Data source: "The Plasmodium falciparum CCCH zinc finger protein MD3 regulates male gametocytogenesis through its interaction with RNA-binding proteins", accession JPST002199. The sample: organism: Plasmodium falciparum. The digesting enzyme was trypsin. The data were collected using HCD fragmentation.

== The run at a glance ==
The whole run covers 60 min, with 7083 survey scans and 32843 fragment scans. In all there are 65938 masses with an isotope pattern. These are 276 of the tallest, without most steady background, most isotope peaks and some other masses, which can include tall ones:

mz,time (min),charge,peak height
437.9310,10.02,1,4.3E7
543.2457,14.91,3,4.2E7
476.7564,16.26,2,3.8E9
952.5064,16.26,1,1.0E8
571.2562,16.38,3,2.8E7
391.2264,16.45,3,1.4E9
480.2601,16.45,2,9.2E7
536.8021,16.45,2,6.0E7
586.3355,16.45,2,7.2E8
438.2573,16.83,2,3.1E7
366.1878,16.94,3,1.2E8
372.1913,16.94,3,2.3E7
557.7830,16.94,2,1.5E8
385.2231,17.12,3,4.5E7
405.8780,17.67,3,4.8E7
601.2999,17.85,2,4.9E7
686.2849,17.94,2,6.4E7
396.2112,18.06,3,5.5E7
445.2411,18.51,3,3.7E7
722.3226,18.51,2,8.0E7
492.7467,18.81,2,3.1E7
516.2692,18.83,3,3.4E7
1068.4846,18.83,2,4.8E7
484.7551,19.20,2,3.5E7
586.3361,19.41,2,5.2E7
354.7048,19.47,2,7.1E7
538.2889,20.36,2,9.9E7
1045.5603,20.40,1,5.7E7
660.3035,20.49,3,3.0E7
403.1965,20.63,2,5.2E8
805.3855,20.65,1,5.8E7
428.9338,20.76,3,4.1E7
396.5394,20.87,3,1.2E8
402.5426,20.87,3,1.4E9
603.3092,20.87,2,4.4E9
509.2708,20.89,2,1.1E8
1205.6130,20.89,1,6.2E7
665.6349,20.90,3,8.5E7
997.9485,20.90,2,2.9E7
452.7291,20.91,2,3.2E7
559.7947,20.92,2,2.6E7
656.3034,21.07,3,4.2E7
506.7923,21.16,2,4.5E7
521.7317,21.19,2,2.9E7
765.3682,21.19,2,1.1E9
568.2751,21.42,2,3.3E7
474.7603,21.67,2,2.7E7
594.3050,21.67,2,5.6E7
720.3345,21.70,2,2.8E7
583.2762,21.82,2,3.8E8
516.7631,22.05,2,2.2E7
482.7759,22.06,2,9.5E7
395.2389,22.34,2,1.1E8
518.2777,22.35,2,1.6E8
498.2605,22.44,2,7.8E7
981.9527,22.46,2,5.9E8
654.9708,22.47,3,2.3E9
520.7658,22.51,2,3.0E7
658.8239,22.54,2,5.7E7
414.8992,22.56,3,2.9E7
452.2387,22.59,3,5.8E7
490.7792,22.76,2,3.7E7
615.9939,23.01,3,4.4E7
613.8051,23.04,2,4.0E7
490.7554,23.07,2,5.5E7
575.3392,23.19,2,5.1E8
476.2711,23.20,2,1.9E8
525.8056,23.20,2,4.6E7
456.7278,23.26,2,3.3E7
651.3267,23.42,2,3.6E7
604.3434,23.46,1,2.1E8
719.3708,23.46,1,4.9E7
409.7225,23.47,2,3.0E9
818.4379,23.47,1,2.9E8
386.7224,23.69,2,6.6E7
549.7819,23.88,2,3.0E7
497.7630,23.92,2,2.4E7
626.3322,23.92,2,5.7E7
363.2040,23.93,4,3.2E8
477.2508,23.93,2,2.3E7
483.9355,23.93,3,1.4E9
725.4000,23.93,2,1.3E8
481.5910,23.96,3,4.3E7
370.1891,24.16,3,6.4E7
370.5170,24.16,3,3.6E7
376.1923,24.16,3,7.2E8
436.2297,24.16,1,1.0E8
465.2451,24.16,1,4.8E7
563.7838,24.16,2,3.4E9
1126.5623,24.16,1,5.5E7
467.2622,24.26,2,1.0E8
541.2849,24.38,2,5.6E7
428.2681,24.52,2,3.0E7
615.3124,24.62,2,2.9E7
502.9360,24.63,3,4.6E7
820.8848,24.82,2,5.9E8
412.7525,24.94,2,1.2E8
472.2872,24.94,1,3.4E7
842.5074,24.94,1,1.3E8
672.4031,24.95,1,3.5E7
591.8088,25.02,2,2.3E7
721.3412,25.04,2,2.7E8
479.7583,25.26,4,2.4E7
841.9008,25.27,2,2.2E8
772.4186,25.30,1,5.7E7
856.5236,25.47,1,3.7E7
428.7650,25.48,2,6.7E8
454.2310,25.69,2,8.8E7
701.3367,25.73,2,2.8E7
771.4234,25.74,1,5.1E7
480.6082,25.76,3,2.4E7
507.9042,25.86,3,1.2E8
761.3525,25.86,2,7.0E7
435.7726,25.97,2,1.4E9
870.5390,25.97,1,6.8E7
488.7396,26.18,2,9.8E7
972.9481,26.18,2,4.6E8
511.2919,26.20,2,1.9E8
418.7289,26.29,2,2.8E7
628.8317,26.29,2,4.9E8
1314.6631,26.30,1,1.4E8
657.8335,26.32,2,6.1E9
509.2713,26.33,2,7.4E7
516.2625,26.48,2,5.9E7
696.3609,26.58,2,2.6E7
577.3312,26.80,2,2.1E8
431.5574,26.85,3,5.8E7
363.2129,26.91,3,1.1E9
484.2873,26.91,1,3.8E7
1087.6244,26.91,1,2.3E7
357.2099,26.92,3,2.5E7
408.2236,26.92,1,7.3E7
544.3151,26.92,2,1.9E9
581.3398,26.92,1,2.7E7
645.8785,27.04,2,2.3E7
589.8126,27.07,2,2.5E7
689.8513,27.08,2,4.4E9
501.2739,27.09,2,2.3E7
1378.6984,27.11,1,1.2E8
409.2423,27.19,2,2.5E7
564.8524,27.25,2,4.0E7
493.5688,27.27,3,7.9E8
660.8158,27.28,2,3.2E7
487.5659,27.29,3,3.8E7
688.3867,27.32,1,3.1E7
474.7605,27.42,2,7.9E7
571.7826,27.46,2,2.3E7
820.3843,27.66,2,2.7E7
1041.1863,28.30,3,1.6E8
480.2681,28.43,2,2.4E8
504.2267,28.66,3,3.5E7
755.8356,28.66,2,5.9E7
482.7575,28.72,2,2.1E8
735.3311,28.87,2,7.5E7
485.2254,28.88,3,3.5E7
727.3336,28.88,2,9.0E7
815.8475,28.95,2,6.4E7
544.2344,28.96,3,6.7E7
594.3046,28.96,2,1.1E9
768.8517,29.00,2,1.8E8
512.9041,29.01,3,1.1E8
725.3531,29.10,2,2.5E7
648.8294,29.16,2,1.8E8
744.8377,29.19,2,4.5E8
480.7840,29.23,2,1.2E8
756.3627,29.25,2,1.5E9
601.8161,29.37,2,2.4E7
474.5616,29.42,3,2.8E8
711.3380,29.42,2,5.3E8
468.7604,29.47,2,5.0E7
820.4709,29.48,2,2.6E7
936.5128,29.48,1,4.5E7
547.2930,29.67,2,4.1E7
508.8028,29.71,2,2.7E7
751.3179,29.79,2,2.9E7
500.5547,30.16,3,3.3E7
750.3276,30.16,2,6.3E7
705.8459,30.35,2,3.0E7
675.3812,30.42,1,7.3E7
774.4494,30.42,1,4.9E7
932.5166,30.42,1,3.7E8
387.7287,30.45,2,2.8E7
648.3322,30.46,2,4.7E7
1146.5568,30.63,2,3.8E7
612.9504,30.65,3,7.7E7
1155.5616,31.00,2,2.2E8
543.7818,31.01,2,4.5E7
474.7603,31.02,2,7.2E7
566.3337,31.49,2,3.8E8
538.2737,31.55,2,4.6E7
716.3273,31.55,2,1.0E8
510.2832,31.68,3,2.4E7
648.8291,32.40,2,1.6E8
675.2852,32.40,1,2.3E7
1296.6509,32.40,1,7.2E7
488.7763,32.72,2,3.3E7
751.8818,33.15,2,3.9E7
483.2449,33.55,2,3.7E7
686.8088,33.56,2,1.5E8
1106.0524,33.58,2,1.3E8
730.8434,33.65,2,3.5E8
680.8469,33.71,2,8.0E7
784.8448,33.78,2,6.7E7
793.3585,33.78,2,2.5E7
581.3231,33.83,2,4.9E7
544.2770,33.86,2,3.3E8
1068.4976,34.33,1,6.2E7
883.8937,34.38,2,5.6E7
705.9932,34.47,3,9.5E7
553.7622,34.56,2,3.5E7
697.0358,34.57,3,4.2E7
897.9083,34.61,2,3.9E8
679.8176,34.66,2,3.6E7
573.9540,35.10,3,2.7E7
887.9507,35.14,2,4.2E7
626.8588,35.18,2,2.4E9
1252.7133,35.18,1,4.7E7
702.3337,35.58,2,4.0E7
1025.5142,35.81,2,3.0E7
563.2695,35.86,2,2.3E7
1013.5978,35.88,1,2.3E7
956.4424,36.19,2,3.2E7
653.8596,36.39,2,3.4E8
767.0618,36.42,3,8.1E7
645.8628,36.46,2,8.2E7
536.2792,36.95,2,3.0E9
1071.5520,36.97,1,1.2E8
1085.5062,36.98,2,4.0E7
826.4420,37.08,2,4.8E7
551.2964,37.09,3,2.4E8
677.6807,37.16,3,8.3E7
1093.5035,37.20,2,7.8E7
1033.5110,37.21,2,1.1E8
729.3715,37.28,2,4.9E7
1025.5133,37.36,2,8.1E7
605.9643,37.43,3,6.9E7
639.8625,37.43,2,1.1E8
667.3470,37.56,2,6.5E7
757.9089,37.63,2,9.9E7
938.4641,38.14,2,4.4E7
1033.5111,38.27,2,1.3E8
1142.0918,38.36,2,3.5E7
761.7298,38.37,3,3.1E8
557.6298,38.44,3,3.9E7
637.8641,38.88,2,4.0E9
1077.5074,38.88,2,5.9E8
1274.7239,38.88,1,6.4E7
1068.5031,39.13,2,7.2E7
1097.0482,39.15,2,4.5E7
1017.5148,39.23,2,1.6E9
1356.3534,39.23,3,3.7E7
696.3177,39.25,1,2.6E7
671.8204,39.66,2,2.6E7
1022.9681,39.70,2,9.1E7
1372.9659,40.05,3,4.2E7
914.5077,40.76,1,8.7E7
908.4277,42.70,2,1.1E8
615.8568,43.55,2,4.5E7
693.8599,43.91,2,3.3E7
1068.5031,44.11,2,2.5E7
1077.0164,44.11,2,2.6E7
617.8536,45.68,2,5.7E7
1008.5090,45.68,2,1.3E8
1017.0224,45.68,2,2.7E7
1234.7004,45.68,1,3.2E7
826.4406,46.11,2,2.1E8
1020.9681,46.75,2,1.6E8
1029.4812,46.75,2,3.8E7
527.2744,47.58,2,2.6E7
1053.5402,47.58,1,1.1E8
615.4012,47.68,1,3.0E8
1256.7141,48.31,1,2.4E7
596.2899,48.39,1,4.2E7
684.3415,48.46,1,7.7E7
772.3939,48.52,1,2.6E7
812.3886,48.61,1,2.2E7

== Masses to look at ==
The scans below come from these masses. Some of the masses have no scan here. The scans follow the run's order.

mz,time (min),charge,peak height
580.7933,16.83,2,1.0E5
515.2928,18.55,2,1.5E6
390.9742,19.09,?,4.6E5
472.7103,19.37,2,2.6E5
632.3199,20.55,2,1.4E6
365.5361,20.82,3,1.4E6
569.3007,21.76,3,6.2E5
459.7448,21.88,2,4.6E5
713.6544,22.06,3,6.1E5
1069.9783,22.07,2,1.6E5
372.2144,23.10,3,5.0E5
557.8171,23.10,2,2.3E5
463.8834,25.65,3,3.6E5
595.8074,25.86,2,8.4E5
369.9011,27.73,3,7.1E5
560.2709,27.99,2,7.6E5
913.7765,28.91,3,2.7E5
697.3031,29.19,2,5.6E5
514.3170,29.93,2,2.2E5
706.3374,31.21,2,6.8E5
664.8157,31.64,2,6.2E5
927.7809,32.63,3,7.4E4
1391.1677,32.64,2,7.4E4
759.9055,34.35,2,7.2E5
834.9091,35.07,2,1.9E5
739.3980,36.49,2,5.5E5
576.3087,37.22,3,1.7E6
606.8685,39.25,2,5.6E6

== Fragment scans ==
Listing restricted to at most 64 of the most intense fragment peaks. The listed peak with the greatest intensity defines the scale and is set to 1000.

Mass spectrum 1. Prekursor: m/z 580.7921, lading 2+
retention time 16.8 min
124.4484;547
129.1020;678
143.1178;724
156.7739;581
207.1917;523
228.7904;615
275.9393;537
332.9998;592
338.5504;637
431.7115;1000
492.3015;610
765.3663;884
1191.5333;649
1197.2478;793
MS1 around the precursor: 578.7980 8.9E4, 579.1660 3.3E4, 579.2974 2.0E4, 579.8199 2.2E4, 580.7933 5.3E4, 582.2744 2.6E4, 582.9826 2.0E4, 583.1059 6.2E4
Potential peptides:
- KMMFMGFIR: weak, 60%
Matched peaks: 492.3015 (y4)

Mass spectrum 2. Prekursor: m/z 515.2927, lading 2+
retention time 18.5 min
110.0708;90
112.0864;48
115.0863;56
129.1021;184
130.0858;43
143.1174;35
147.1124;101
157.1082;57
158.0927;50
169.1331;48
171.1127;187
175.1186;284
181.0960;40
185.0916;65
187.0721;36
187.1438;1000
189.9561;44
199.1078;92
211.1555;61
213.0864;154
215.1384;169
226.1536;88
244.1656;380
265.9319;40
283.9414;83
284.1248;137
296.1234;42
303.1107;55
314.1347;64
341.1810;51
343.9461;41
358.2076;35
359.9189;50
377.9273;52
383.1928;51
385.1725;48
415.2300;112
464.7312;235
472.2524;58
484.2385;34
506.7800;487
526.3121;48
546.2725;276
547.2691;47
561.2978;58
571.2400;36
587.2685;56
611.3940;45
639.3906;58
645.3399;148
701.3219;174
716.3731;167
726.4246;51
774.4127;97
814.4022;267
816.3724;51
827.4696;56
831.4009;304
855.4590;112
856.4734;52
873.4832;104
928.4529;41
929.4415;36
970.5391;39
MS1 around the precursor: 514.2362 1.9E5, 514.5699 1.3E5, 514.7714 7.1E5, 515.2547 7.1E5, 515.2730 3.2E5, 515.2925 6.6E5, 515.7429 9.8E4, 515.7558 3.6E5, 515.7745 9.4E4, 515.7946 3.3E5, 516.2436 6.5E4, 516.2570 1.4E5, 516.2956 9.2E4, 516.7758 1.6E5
Potential peptides:
- RVNVGLSER: very strong, 99%
Matched peaks: 506.7800 (precursor-17^2) | 175.1186 (y1) | 855.4590 (b8) | 873.4832 (y8) | 774.4127 (y7) | 561.2978 (y5) | 639.3906 (b6) | 157.1082 (y1-18) | 827.4696 (a8) | 726.4246 (b7) | 158.0927 (y1-17) | 526.3121 (b5) | 112.0864 (imm(R-17)) | 611.3940 (a6)

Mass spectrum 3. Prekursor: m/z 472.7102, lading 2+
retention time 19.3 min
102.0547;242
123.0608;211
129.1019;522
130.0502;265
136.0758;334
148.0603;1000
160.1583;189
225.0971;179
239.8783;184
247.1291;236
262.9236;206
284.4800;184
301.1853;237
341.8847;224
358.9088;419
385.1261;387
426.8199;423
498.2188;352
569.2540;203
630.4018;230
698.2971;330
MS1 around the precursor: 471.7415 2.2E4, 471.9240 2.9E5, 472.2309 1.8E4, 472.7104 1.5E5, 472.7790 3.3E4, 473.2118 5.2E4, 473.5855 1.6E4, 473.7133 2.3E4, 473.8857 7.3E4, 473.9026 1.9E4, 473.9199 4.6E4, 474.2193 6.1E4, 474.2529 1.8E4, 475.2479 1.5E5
Potential peptides:
- SHC(+57.02)IAEVE: weak, 50%
- SHC(+57.02)LAEVE: weak, 50%
These differ only by I and L, which have the same mass.
Matched peaks (top candidate): 148.0603 (y1) | 385.1261 (b3) | 498.2188 (b4) | 698.2971 (b6) | 130.0502 (y1-18) | 102.0547 (imm(E)) | 247.1291 (y2) | 569.2540 (b5) | 225.0971 (b2)

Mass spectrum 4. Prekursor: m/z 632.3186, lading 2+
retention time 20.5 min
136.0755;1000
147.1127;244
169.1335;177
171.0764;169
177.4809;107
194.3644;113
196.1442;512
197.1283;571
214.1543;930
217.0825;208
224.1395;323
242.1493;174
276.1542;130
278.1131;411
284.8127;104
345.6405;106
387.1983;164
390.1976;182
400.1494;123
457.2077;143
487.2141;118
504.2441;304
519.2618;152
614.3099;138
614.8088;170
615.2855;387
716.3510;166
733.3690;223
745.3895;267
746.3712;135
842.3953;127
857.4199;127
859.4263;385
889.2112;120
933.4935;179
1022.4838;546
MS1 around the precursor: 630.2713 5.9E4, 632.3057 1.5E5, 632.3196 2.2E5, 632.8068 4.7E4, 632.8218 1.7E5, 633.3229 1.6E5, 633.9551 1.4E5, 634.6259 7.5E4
Potential peptides:
- QIYNIQNNEK: very strong, 99%
Matched peaks: 136.0755 (imm(Y)) | 214.1543 (a2) | 1022.4838 (y8) | 278.1131 (int(YN)) | 615.2855 (y5-17) | 859.4263 (y7) | 224.1395 (b2-18) | 504.2441 (y4) | 745.3895 (y6) | 147.1127 (y1) | 390.1976 (y3) | 242.1493 (b2) | 387.1983 (b3-18) | 519.2618 (b4) | 276.1542 (y2) | 842.3953 (y7-17) | 857.4199 (b7-17) | 487.2141 (y4-17)

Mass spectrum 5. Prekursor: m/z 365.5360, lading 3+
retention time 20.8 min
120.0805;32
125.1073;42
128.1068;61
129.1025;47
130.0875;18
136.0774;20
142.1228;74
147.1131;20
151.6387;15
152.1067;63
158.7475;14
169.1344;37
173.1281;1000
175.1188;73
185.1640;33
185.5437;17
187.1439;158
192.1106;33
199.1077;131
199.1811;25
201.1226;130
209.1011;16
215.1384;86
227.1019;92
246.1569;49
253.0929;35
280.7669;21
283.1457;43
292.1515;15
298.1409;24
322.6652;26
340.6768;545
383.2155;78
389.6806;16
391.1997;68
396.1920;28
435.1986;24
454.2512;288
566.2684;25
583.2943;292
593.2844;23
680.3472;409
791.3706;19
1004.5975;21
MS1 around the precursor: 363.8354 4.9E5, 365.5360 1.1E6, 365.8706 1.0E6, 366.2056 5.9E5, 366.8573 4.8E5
Potential peptides:
- SLLTPEAHAR: very strong, 99%
Matched peaks: 173.1281 (a2) | 340.6768 (y6^2) | 680.3472 (y6) | 583.2943 (y5) | 454.2512 (y4) | 187.1439 (int(LT-28)) | 199.1077 (int(TP)) | 201.1226 (b2) | 227.1019 (int(PE)) | 215.1384 (int(LT)) | 383.2155 (y3) | 175.1188 (y1) | 391.1997 (y7^2) | 246.1569 (y2) | 283.1457 (y5-18^2) | 192.1106 (y3^2) | 566.2684 (y5-17) | 435.1986 (int(PEAH)) | 298.1409 (int(PEA)) | 209.1011 (int(AH)) | 292.1515 (y5^2)

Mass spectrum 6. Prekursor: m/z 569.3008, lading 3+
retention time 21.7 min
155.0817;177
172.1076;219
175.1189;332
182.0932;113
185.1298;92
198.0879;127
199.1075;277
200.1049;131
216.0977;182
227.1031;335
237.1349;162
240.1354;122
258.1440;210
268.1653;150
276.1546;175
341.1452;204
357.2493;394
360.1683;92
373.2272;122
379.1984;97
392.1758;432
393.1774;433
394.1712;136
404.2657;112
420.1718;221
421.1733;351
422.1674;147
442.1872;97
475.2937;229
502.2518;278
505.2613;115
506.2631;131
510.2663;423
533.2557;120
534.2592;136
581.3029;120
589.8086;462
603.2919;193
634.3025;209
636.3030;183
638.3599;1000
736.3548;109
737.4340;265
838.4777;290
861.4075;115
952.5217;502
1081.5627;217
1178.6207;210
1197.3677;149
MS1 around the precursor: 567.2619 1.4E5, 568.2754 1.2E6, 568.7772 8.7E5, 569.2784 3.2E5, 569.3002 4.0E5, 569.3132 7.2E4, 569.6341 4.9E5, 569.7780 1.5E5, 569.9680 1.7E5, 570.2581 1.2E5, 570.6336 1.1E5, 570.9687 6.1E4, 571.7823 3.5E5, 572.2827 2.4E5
Potential peptides:
- QAITNPENTVYATKR: very strong, 99%
Matched peaks: 638.3599 (y5) | 952.5217 (y8) | 589.8086 (y10^2) | 510.2663 (b5-18) | 227.1031 (int(PE)) | 175.1189 (y1) | 838.4777 (y7) | 199.1075 (int(PE-28)) | 737.4340 (y6) | 475.2937 (y4) | 172.1076 (a2) | 1081.5627 (y9) | 1178.6207 (y10) | 341.1452 (int(NPE)) | 216.0977 (int(TN)) | 200.1049 (b2) | 198.0879 (int(TN-18)) | 581.3029 (y10-17^2) | 182.0932 (b2-18) | 404.2657 (y3) | 736.3548 (b7-18) | 185.1298 (int(AI))

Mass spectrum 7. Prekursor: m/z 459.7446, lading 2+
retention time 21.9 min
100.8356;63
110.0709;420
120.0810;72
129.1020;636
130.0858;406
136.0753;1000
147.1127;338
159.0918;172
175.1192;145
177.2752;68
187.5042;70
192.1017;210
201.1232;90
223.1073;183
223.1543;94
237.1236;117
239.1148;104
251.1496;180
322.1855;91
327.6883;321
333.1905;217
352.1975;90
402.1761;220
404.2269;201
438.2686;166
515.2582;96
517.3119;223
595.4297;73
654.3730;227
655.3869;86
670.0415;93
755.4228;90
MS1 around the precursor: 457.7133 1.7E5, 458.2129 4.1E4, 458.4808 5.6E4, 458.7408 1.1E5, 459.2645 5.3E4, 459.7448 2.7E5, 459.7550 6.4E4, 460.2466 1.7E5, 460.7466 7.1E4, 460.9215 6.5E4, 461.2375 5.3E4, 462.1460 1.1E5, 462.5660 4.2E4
Potential peptides:
- YTHLAWK: very strong, 99%
Matched peaks: 136.0753 (imm(Y)) | 129.1020 (y1-18) | 110.0709 (imm(H)) | 130.0858 (y1-17) | 147.1127 (y1) | 327.6883 (y5^2) | 654.3730 (y5) | 517.3119 (y4) | 402.1761 (b3) | 333.1905 (y2) | 404.2269 (y3) | 251.1496 (int(HL)) | 159.0918 (imm(W)) | 237.1236 (a2) | 239.1148 (int(TH)) | 515.2582 (b4) | 223.1543 (int(HL-28)) | 322.1855 (int(HLA)) | 352.1975 (int(THL)) | 755.4228 (y6)

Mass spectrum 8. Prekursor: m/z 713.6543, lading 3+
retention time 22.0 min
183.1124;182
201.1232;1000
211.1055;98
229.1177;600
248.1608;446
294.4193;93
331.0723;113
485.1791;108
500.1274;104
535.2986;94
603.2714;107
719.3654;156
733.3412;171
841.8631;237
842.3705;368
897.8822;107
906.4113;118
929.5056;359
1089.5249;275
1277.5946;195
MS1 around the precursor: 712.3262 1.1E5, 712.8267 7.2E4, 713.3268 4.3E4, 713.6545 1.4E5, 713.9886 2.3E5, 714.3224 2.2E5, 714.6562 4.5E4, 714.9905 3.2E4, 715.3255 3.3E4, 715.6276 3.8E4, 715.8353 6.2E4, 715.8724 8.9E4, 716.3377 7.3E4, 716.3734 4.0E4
Potential peptides:
- EVVEGC(+57.02)STGMC(+57.02)PLKNNDTK: strong, 90%
Matched peaks: 201.1232 (a2) | 229.1177 (b2) | 248.1608 (y2) | 842.3705 (y15^2 13C) | 929.5056 (y8) | 1089.5249 (y9) | 841.8631 (y15^2) | 1277.5946 (y11) | 733.3412 (y13^2) | 719.3654 (y6) | 897.8822 (y16-17^2) | 211.1055 (b2-18)

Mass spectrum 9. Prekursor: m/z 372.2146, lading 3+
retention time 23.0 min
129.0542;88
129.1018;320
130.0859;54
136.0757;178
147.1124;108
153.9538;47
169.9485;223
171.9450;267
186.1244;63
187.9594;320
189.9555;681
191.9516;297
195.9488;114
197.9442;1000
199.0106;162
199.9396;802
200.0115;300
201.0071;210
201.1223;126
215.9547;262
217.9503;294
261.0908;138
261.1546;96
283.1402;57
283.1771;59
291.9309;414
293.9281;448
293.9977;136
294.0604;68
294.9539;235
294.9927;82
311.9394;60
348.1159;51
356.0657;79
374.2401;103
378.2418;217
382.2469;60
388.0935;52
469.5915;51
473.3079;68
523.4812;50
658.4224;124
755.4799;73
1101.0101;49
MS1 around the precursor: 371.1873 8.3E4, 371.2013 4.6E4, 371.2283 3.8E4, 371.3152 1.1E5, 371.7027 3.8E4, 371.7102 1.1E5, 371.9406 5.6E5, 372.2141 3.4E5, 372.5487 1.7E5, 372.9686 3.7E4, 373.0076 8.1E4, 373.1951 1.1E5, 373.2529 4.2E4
Potential peptides:
- MEVPGKVIGGK: strong, 90%
Matched peaks: 129.1018 (y1-18) | 378.2418 (y8^2) | 261.0908 (b2) | 658.4224 (y7) | 147.1124 (y1) | 374.2401 (y4) | 261.1546 (y3) | 755.4799 (y8) | 473.3079 (y5) | 186.1244 (y2-18) | 130.0859 (y1-17)

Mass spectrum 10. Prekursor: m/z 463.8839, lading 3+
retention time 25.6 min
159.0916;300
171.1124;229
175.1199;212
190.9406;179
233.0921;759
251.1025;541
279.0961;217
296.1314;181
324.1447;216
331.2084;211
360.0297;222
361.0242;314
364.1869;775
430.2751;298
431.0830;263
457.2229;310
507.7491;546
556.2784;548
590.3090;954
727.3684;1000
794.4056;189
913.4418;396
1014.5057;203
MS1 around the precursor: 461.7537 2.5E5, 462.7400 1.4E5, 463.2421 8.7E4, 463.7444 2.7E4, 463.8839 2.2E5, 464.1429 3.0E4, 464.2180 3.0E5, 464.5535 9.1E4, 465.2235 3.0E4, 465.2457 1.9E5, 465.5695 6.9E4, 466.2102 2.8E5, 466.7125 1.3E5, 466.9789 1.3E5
Potential peptides:
- YDPTWHC(+57.02)VVGR: very strong, 99%
Matched peaks: 727.3684 (y6) | 590.3090 (y5) | 364.1869 (y6^2) | 556.2784 (y9^2) | 507.7491 (y8^2) | 251.1025 (a2) | 913.4418 (y7) | 457.2229 (y7^2) | 159.0916 (imm(W)) | 430.2751 (y4) | 279.0961 (b2) | 324.1447 (int(WH)) | 175.1199 (y1) | 331.2084 (y3) | 1014.5057 (y8)

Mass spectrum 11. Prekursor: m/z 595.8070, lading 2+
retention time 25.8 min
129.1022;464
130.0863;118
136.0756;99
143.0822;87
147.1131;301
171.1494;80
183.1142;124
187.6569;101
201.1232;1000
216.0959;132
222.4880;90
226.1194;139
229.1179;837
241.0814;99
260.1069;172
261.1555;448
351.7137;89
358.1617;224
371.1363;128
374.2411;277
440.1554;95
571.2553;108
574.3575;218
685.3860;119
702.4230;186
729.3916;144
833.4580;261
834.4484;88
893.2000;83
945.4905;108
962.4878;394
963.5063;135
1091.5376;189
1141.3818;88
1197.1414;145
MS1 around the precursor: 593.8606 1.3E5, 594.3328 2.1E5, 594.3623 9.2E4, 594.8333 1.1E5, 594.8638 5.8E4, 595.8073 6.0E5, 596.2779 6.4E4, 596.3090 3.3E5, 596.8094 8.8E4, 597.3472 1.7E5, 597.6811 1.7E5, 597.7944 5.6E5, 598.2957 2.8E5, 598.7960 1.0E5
Potential peptides:
- VEEMQSIINK: very strong, 99%
Matched peaks: 201.1232 (a2) | 229.1179 (b2) | 129.1022 (y1-18) | 261.1555 (y2) | 962.4878 (y8) | 147.1131 (y1) | 374.2411 (y3) | 833.4580 (y7) | 358.1617 (b3) | 574.3575 (y5) | 1091.5376 (y9) | 702.4230 (y6) | 260.1069 (int(MQ)) | 685.3860 (y6-17) | 130.0863 (y1-17) | 351.7137 (y6^2)

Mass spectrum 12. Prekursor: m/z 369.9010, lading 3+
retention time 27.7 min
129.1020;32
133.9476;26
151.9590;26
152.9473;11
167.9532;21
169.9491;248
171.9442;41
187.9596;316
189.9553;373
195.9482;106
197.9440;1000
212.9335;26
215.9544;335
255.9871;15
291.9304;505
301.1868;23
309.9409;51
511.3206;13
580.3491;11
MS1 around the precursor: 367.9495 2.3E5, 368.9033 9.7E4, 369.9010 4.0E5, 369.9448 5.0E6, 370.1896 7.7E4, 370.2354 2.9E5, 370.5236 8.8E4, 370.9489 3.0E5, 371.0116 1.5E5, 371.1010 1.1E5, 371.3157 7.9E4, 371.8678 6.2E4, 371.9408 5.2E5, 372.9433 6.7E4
Potential peptides:
- QNIKLPLGPK: weak, 60%
Matched peaks: 129.1020 (y1-18) | 301.1868 (y3) | 511.3206 (y5) | 580.3491 (b5-17)

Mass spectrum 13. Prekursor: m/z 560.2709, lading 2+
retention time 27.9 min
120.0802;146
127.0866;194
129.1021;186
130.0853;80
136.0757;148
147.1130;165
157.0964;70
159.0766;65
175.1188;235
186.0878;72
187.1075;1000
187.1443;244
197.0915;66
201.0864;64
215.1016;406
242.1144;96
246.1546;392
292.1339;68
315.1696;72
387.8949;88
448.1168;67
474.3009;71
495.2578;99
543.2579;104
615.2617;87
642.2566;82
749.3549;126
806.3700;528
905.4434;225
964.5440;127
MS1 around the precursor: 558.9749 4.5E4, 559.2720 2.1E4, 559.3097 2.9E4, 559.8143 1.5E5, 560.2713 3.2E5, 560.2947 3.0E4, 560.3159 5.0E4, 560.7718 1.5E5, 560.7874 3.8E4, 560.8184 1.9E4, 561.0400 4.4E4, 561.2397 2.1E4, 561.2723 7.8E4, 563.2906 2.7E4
Potential peptides:
- DVVGGCDDLVK: very strong, 99%
Matched peaks: 187.1075 (a2) | 806.3700 (y8) | 215.1016 (b2) | 905.4434 (y9) | 129.1021 (y1-18) | 147.1130 (y1) | 749.3549 (y7) | 130.0853 (y1-17) | 474.3009 (y4) | 157.0964 (int(VG)) | 197.0915 (b2-18)

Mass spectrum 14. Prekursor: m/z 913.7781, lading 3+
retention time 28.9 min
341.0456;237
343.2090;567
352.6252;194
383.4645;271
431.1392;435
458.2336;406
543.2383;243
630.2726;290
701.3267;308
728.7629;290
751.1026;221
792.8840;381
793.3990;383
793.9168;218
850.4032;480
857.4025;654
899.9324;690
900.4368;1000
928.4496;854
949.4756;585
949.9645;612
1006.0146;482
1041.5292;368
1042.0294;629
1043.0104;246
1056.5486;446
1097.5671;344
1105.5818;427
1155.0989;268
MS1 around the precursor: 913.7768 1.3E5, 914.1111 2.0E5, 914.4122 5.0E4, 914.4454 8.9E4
Potential peptides:
- GEEDVQALVVDNGSGNVKAGVAGDDAPR: very strong, 99%
Matched peaks: 900.4368 (y19^2 13C) | 928.4496 (y10) | 899.9324 (y19^2) | 857.4025 (y9) | 1042.0294 (y22^2 13C) | 949.4756 (y20^2) | 343.2090 (y3) | 1006.0146 (y21^2) | 850.4032 (y18^2) | 1056.5486 (y11) | 431.1392 (b4) | 1105.5818 (y23^2) | 458.2336 (y4) | 792.8840 (y17^2) | 1041.5292 (y22^2) | 701.3267 (y7) | 630.2726 (y6) | 1155.0989 (y24^2)

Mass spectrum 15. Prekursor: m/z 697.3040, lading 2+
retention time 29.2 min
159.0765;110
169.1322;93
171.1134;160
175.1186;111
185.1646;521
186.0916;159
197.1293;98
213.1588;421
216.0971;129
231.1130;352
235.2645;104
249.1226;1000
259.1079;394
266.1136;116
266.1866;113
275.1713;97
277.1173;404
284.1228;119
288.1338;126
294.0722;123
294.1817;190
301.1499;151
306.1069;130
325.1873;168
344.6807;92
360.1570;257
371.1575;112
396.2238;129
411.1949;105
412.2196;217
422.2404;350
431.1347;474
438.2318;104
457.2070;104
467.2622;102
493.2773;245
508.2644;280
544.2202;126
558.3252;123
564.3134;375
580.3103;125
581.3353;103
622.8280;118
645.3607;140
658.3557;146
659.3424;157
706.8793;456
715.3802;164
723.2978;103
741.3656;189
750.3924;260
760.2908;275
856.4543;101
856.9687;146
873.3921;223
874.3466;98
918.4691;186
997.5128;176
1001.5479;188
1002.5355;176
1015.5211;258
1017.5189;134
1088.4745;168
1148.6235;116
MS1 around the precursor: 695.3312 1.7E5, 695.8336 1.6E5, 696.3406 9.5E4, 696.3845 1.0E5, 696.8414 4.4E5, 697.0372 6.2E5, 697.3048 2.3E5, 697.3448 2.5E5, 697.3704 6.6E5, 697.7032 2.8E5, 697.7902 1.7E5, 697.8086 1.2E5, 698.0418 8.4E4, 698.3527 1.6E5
Potential peptides:
- GTFSQLSELHC(+57.02)D: strong, 90%
Matched peaks: 431.1347 (y3) | 760.2908 (y6) | 873.3921 (y7) | 1088.4745 (y9) | 544.2202 (y4) | 288.1338 (b3-18) | 294.0722 (y2) | 159.0765 (b2)

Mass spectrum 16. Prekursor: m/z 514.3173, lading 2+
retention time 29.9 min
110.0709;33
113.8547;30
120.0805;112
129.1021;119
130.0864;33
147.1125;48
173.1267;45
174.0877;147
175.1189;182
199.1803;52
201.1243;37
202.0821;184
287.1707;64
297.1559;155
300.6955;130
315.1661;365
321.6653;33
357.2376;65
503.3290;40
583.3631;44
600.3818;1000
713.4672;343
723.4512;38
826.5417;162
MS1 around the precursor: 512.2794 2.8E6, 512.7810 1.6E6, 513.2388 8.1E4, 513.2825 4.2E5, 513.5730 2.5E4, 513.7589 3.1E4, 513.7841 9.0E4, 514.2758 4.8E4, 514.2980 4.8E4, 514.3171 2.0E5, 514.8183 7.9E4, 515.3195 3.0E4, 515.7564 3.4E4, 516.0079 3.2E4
Potential peptides:
- NSLLPSLKR: very strong, 99%
Matched peaks: 600.3818 (y5) | 315.1661 (b3) | 713.4672 (y6) | 202.0821 (b2) | 175.1189 (y1) | 297.1559 (b3-18) | 174.0877 (a2) | 300.6955 (y5^2) | 357.2376 (y6^2) | 287.1707 (a3) | 173.1267 (int(SL-28)) | 503.3290 (y4) | 201.1243 (int(SL))

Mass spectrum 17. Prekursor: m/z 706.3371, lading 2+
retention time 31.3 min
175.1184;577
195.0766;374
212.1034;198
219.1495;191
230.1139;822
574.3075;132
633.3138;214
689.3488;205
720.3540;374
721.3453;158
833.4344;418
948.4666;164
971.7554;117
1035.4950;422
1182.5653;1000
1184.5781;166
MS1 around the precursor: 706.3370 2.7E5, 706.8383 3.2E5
Potential peptides:
- TQFSDLSEITDR: very strong, 99%
Matched peaks: 1182.5653 (y10) | 230.1139 (b2) | 175.1184 (y1) | 1035.4950 (y9) | 833.4344 (y7) | 720.3540 (y6) | 633.3138 (y5) | 212.1034 (b2-18) | 948.4666 (y8)

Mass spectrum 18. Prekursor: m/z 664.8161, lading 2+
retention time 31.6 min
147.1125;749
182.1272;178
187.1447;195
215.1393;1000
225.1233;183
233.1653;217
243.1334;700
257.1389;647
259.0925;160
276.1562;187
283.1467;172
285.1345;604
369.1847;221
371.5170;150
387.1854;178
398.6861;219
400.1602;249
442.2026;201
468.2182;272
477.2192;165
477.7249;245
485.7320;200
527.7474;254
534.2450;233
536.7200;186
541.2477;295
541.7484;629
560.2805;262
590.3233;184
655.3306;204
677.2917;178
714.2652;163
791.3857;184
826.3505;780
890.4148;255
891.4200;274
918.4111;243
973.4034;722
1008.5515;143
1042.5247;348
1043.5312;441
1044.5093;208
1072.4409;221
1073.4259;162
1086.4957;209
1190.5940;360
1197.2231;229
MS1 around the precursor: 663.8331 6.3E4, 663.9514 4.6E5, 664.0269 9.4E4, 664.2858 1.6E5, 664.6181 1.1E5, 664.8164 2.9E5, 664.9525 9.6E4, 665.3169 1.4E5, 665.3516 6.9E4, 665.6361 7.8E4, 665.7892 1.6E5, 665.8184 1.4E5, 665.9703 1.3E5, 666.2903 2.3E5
Potential peptides:
- ELIFYEEEEK: very strong, 99%
Matched peaks: 215.1393 (a2) | 826.3505 (y6) | 147.1125 (y1) | 973.4034 (y7) | 243.1334 (b2) | 534.2450 (y4) | 1086.4957 (y8) | 276.1562 (y2) | 225.1233 (b2-18) | 387.1854 (y3-18)

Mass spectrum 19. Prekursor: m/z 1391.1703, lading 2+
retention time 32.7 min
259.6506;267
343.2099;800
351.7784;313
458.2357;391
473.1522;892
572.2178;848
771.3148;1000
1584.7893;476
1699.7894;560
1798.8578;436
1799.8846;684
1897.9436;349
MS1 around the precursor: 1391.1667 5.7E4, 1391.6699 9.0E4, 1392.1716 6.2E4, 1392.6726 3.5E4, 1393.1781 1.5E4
Relative to scan 14, this peptide measures about 42.01 Da heavier. Recurring here: that scan's y3 and y4. Shifted by that mass: scan 14's b4 to 473.1522.
Potential peptides:
- (+42.01)-GEEDVQALVVDNGSGNVKAGVAGDDAPR: strong, 90%
Matched peaks: 771.3148 (b7) | 473.1522 (b4) | 572.2178 (b5) | 343.2099 (y3) | 1699.7894 (y18) | 1584.7893 (y17) | 1798.8578 (y19) | 458.2357 (y4) | 1897.9436 (y20)

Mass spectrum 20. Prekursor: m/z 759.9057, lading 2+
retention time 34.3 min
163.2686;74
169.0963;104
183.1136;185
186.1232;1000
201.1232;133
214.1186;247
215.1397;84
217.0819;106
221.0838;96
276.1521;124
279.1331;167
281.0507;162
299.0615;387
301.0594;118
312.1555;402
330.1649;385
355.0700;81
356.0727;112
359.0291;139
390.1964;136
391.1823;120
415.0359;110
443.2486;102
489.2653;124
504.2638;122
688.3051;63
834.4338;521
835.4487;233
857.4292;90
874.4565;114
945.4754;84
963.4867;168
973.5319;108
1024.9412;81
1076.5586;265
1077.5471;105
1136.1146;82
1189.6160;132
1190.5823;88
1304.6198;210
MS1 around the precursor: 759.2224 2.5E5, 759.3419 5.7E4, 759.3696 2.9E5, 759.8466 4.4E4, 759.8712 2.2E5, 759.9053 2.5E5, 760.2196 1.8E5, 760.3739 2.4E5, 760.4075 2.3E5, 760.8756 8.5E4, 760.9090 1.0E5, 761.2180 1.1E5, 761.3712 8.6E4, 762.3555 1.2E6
Potential peptides:
- ISEIIEPTFVNEK: very strong, 99%
Matched peaks: 834.4338 (y7) | 312.1555 (b3-18) | 330.1649 (b3) | 1076.5586 (y9) | 183.1136 (b2-18) | 390.1964 (y3) | 201.1232 (b2) | 276.1521 (y2) | 489.2653 (y4) | 443.2486 (b4)

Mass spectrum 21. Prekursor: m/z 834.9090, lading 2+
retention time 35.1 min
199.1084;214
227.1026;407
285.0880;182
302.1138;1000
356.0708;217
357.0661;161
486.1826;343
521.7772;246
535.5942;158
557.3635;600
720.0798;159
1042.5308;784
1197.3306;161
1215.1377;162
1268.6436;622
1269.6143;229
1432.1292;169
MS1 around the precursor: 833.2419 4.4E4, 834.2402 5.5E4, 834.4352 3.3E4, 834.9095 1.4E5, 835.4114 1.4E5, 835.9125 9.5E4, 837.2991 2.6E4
Potential peptides:
- WDVPEPSEGDPSILK: strong, 90%
Matched peaks: 302.1138 (b2) | 1042.5308 (y10) | 1268.6436 (y12) | 557.3635 (y5) | 227.1026 (int(PE)) | 486.1826 (int(PSEGD)) | 521.7772 (y10^2) | 199.1084 (int(PE-28))

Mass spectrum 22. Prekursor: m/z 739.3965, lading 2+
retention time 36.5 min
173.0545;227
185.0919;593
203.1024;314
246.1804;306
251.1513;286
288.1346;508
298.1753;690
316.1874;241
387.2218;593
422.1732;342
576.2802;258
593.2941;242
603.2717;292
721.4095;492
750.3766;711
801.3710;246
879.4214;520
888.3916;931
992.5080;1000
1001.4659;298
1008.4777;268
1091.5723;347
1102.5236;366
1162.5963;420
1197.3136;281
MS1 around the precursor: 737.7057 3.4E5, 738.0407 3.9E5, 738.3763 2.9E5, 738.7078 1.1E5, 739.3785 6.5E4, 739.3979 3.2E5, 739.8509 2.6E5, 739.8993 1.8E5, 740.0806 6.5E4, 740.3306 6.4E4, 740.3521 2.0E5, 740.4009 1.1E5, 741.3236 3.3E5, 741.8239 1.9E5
Potential peptides:
- TTLAVLEGNADFVK: very strong, 99%
Matched peaks: 992.5080 (y9) | 750.3766 (y7) | 298.1753 (b3-18) | 387.2218 (b4) | 185.0919 (b2-18) | 879.4214 (y8) | 1162.5963 (y11) | 1091.5723 (y10) | 203.1024 (b2) | 246.1804 (y2) | 316.1874 (b3)

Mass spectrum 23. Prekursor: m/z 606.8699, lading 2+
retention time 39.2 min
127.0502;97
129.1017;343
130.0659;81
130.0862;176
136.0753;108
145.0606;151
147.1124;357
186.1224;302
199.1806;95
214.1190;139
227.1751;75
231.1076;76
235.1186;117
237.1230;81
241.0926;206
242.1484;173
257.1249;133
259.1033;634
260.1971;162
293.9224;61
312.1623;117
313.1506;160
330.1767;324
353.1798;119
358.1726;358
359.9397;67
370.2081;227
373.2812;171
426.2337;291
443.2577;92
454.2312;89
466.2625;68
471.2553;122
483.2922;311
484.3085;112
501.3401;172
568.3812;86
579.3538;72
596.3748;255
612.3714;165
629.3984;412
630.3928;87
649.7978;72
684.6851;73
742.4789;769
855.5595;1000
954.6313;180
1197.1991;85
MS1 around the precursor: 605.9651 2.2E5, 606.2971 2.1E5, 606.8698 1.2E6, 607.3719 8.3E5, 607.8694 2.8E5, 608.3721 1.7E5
Potential peptides:
- GSNVLIQQLLK: very strong, 99%
Matched peaks: 855.5595 (y7) | 742.4789 (y6) | 259.1033 (b3) | 629.3984 (y5) | 358.1726 (b4) | 147.1124 (y1) | 129.1017 (y1-18) | 330.1767 (a4) | 483.2922 (int(LIQQ)) | 186.1224 (int(NV-28)) | 370.2081 (int(IQQ)) | 241.0926 (b3-18) | 954.6313 (y8) | 130.0862 (y1-17) | 242.1484 (int(IQ)) | 501.3401 (y4) | 373.2812 (y3) | 612.3714 (y5-17) | 260.1971 (y2) | 145.0606 (b2) | 214.1190 (int(NV)) | 257.1249 (int(QQ)) | 471.2553 (b5) | 484.3085 (y4-17) | 127.0502 (b2-18) | 199.1806 (int(LI-28)) | 443.2577 (a5) | 454.2312 (b5-17) | 231.1076 (a3) | 227.1751 (int(LI))

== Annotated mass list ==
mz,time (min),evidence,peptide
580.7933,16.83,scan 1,KMMFMGFIR (uncertain)
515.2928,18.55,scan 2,RVNVGLSER
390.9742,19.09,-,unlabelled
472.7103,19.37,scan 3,SHC(+57.02)IAEVE (I or L uncertain)
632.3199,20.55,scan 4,QIYNIQNNEK
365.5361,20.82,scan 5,SLLTPEAHAR
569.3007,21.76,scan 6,QAITNPENTVYATKR
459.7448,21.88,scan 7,YTHLAWK
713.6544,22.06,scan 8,EVVEGC(+57.02)STGMC(+57.02)PLKNNDTK
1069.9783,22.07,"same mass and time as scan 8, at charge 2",EVVEGC(+57.02)STGMC(+57.02)PLKNNDTK
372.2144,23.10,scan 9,MEVPGKVIGGK
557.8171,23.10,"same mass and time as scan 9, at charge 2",MEVPGKVIGGK
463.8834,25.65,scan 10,YDPTWHC(+57.02)VVGR
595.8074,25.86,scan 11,VEEMQSIINK
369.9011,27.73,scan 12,QNIKLPLGPK (uncertain)
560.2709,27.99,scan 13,DVVGGCDDLVK
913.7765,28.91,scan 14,GEEDVQALVVDNGSGNVKAGVAGDDAPR
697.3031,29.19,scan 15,GTFSQLSELHC(+57.02)D
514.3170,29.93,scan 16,NSLLPSLKR
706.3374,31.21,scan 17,TQFSDLSEITDR
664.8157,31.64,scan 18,ELIFYEEEEK
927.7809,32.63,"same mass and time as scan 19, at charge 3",(+42.01)-GEEDVQALVVDNGSGNVKAGVAGDDAPR
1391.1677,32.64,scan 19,(+42.01)-GEEDVQALVVDNGSGNVKAGVAGDDAPR
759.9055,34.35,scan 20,ISEIIEPTFVNEK
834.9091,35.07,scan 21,WDVPEPSEGDPSILK
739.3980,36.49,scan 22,TTLAVLEGNADFVK
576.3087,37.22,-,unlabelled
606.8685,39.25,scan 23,GSNVLIQQLLK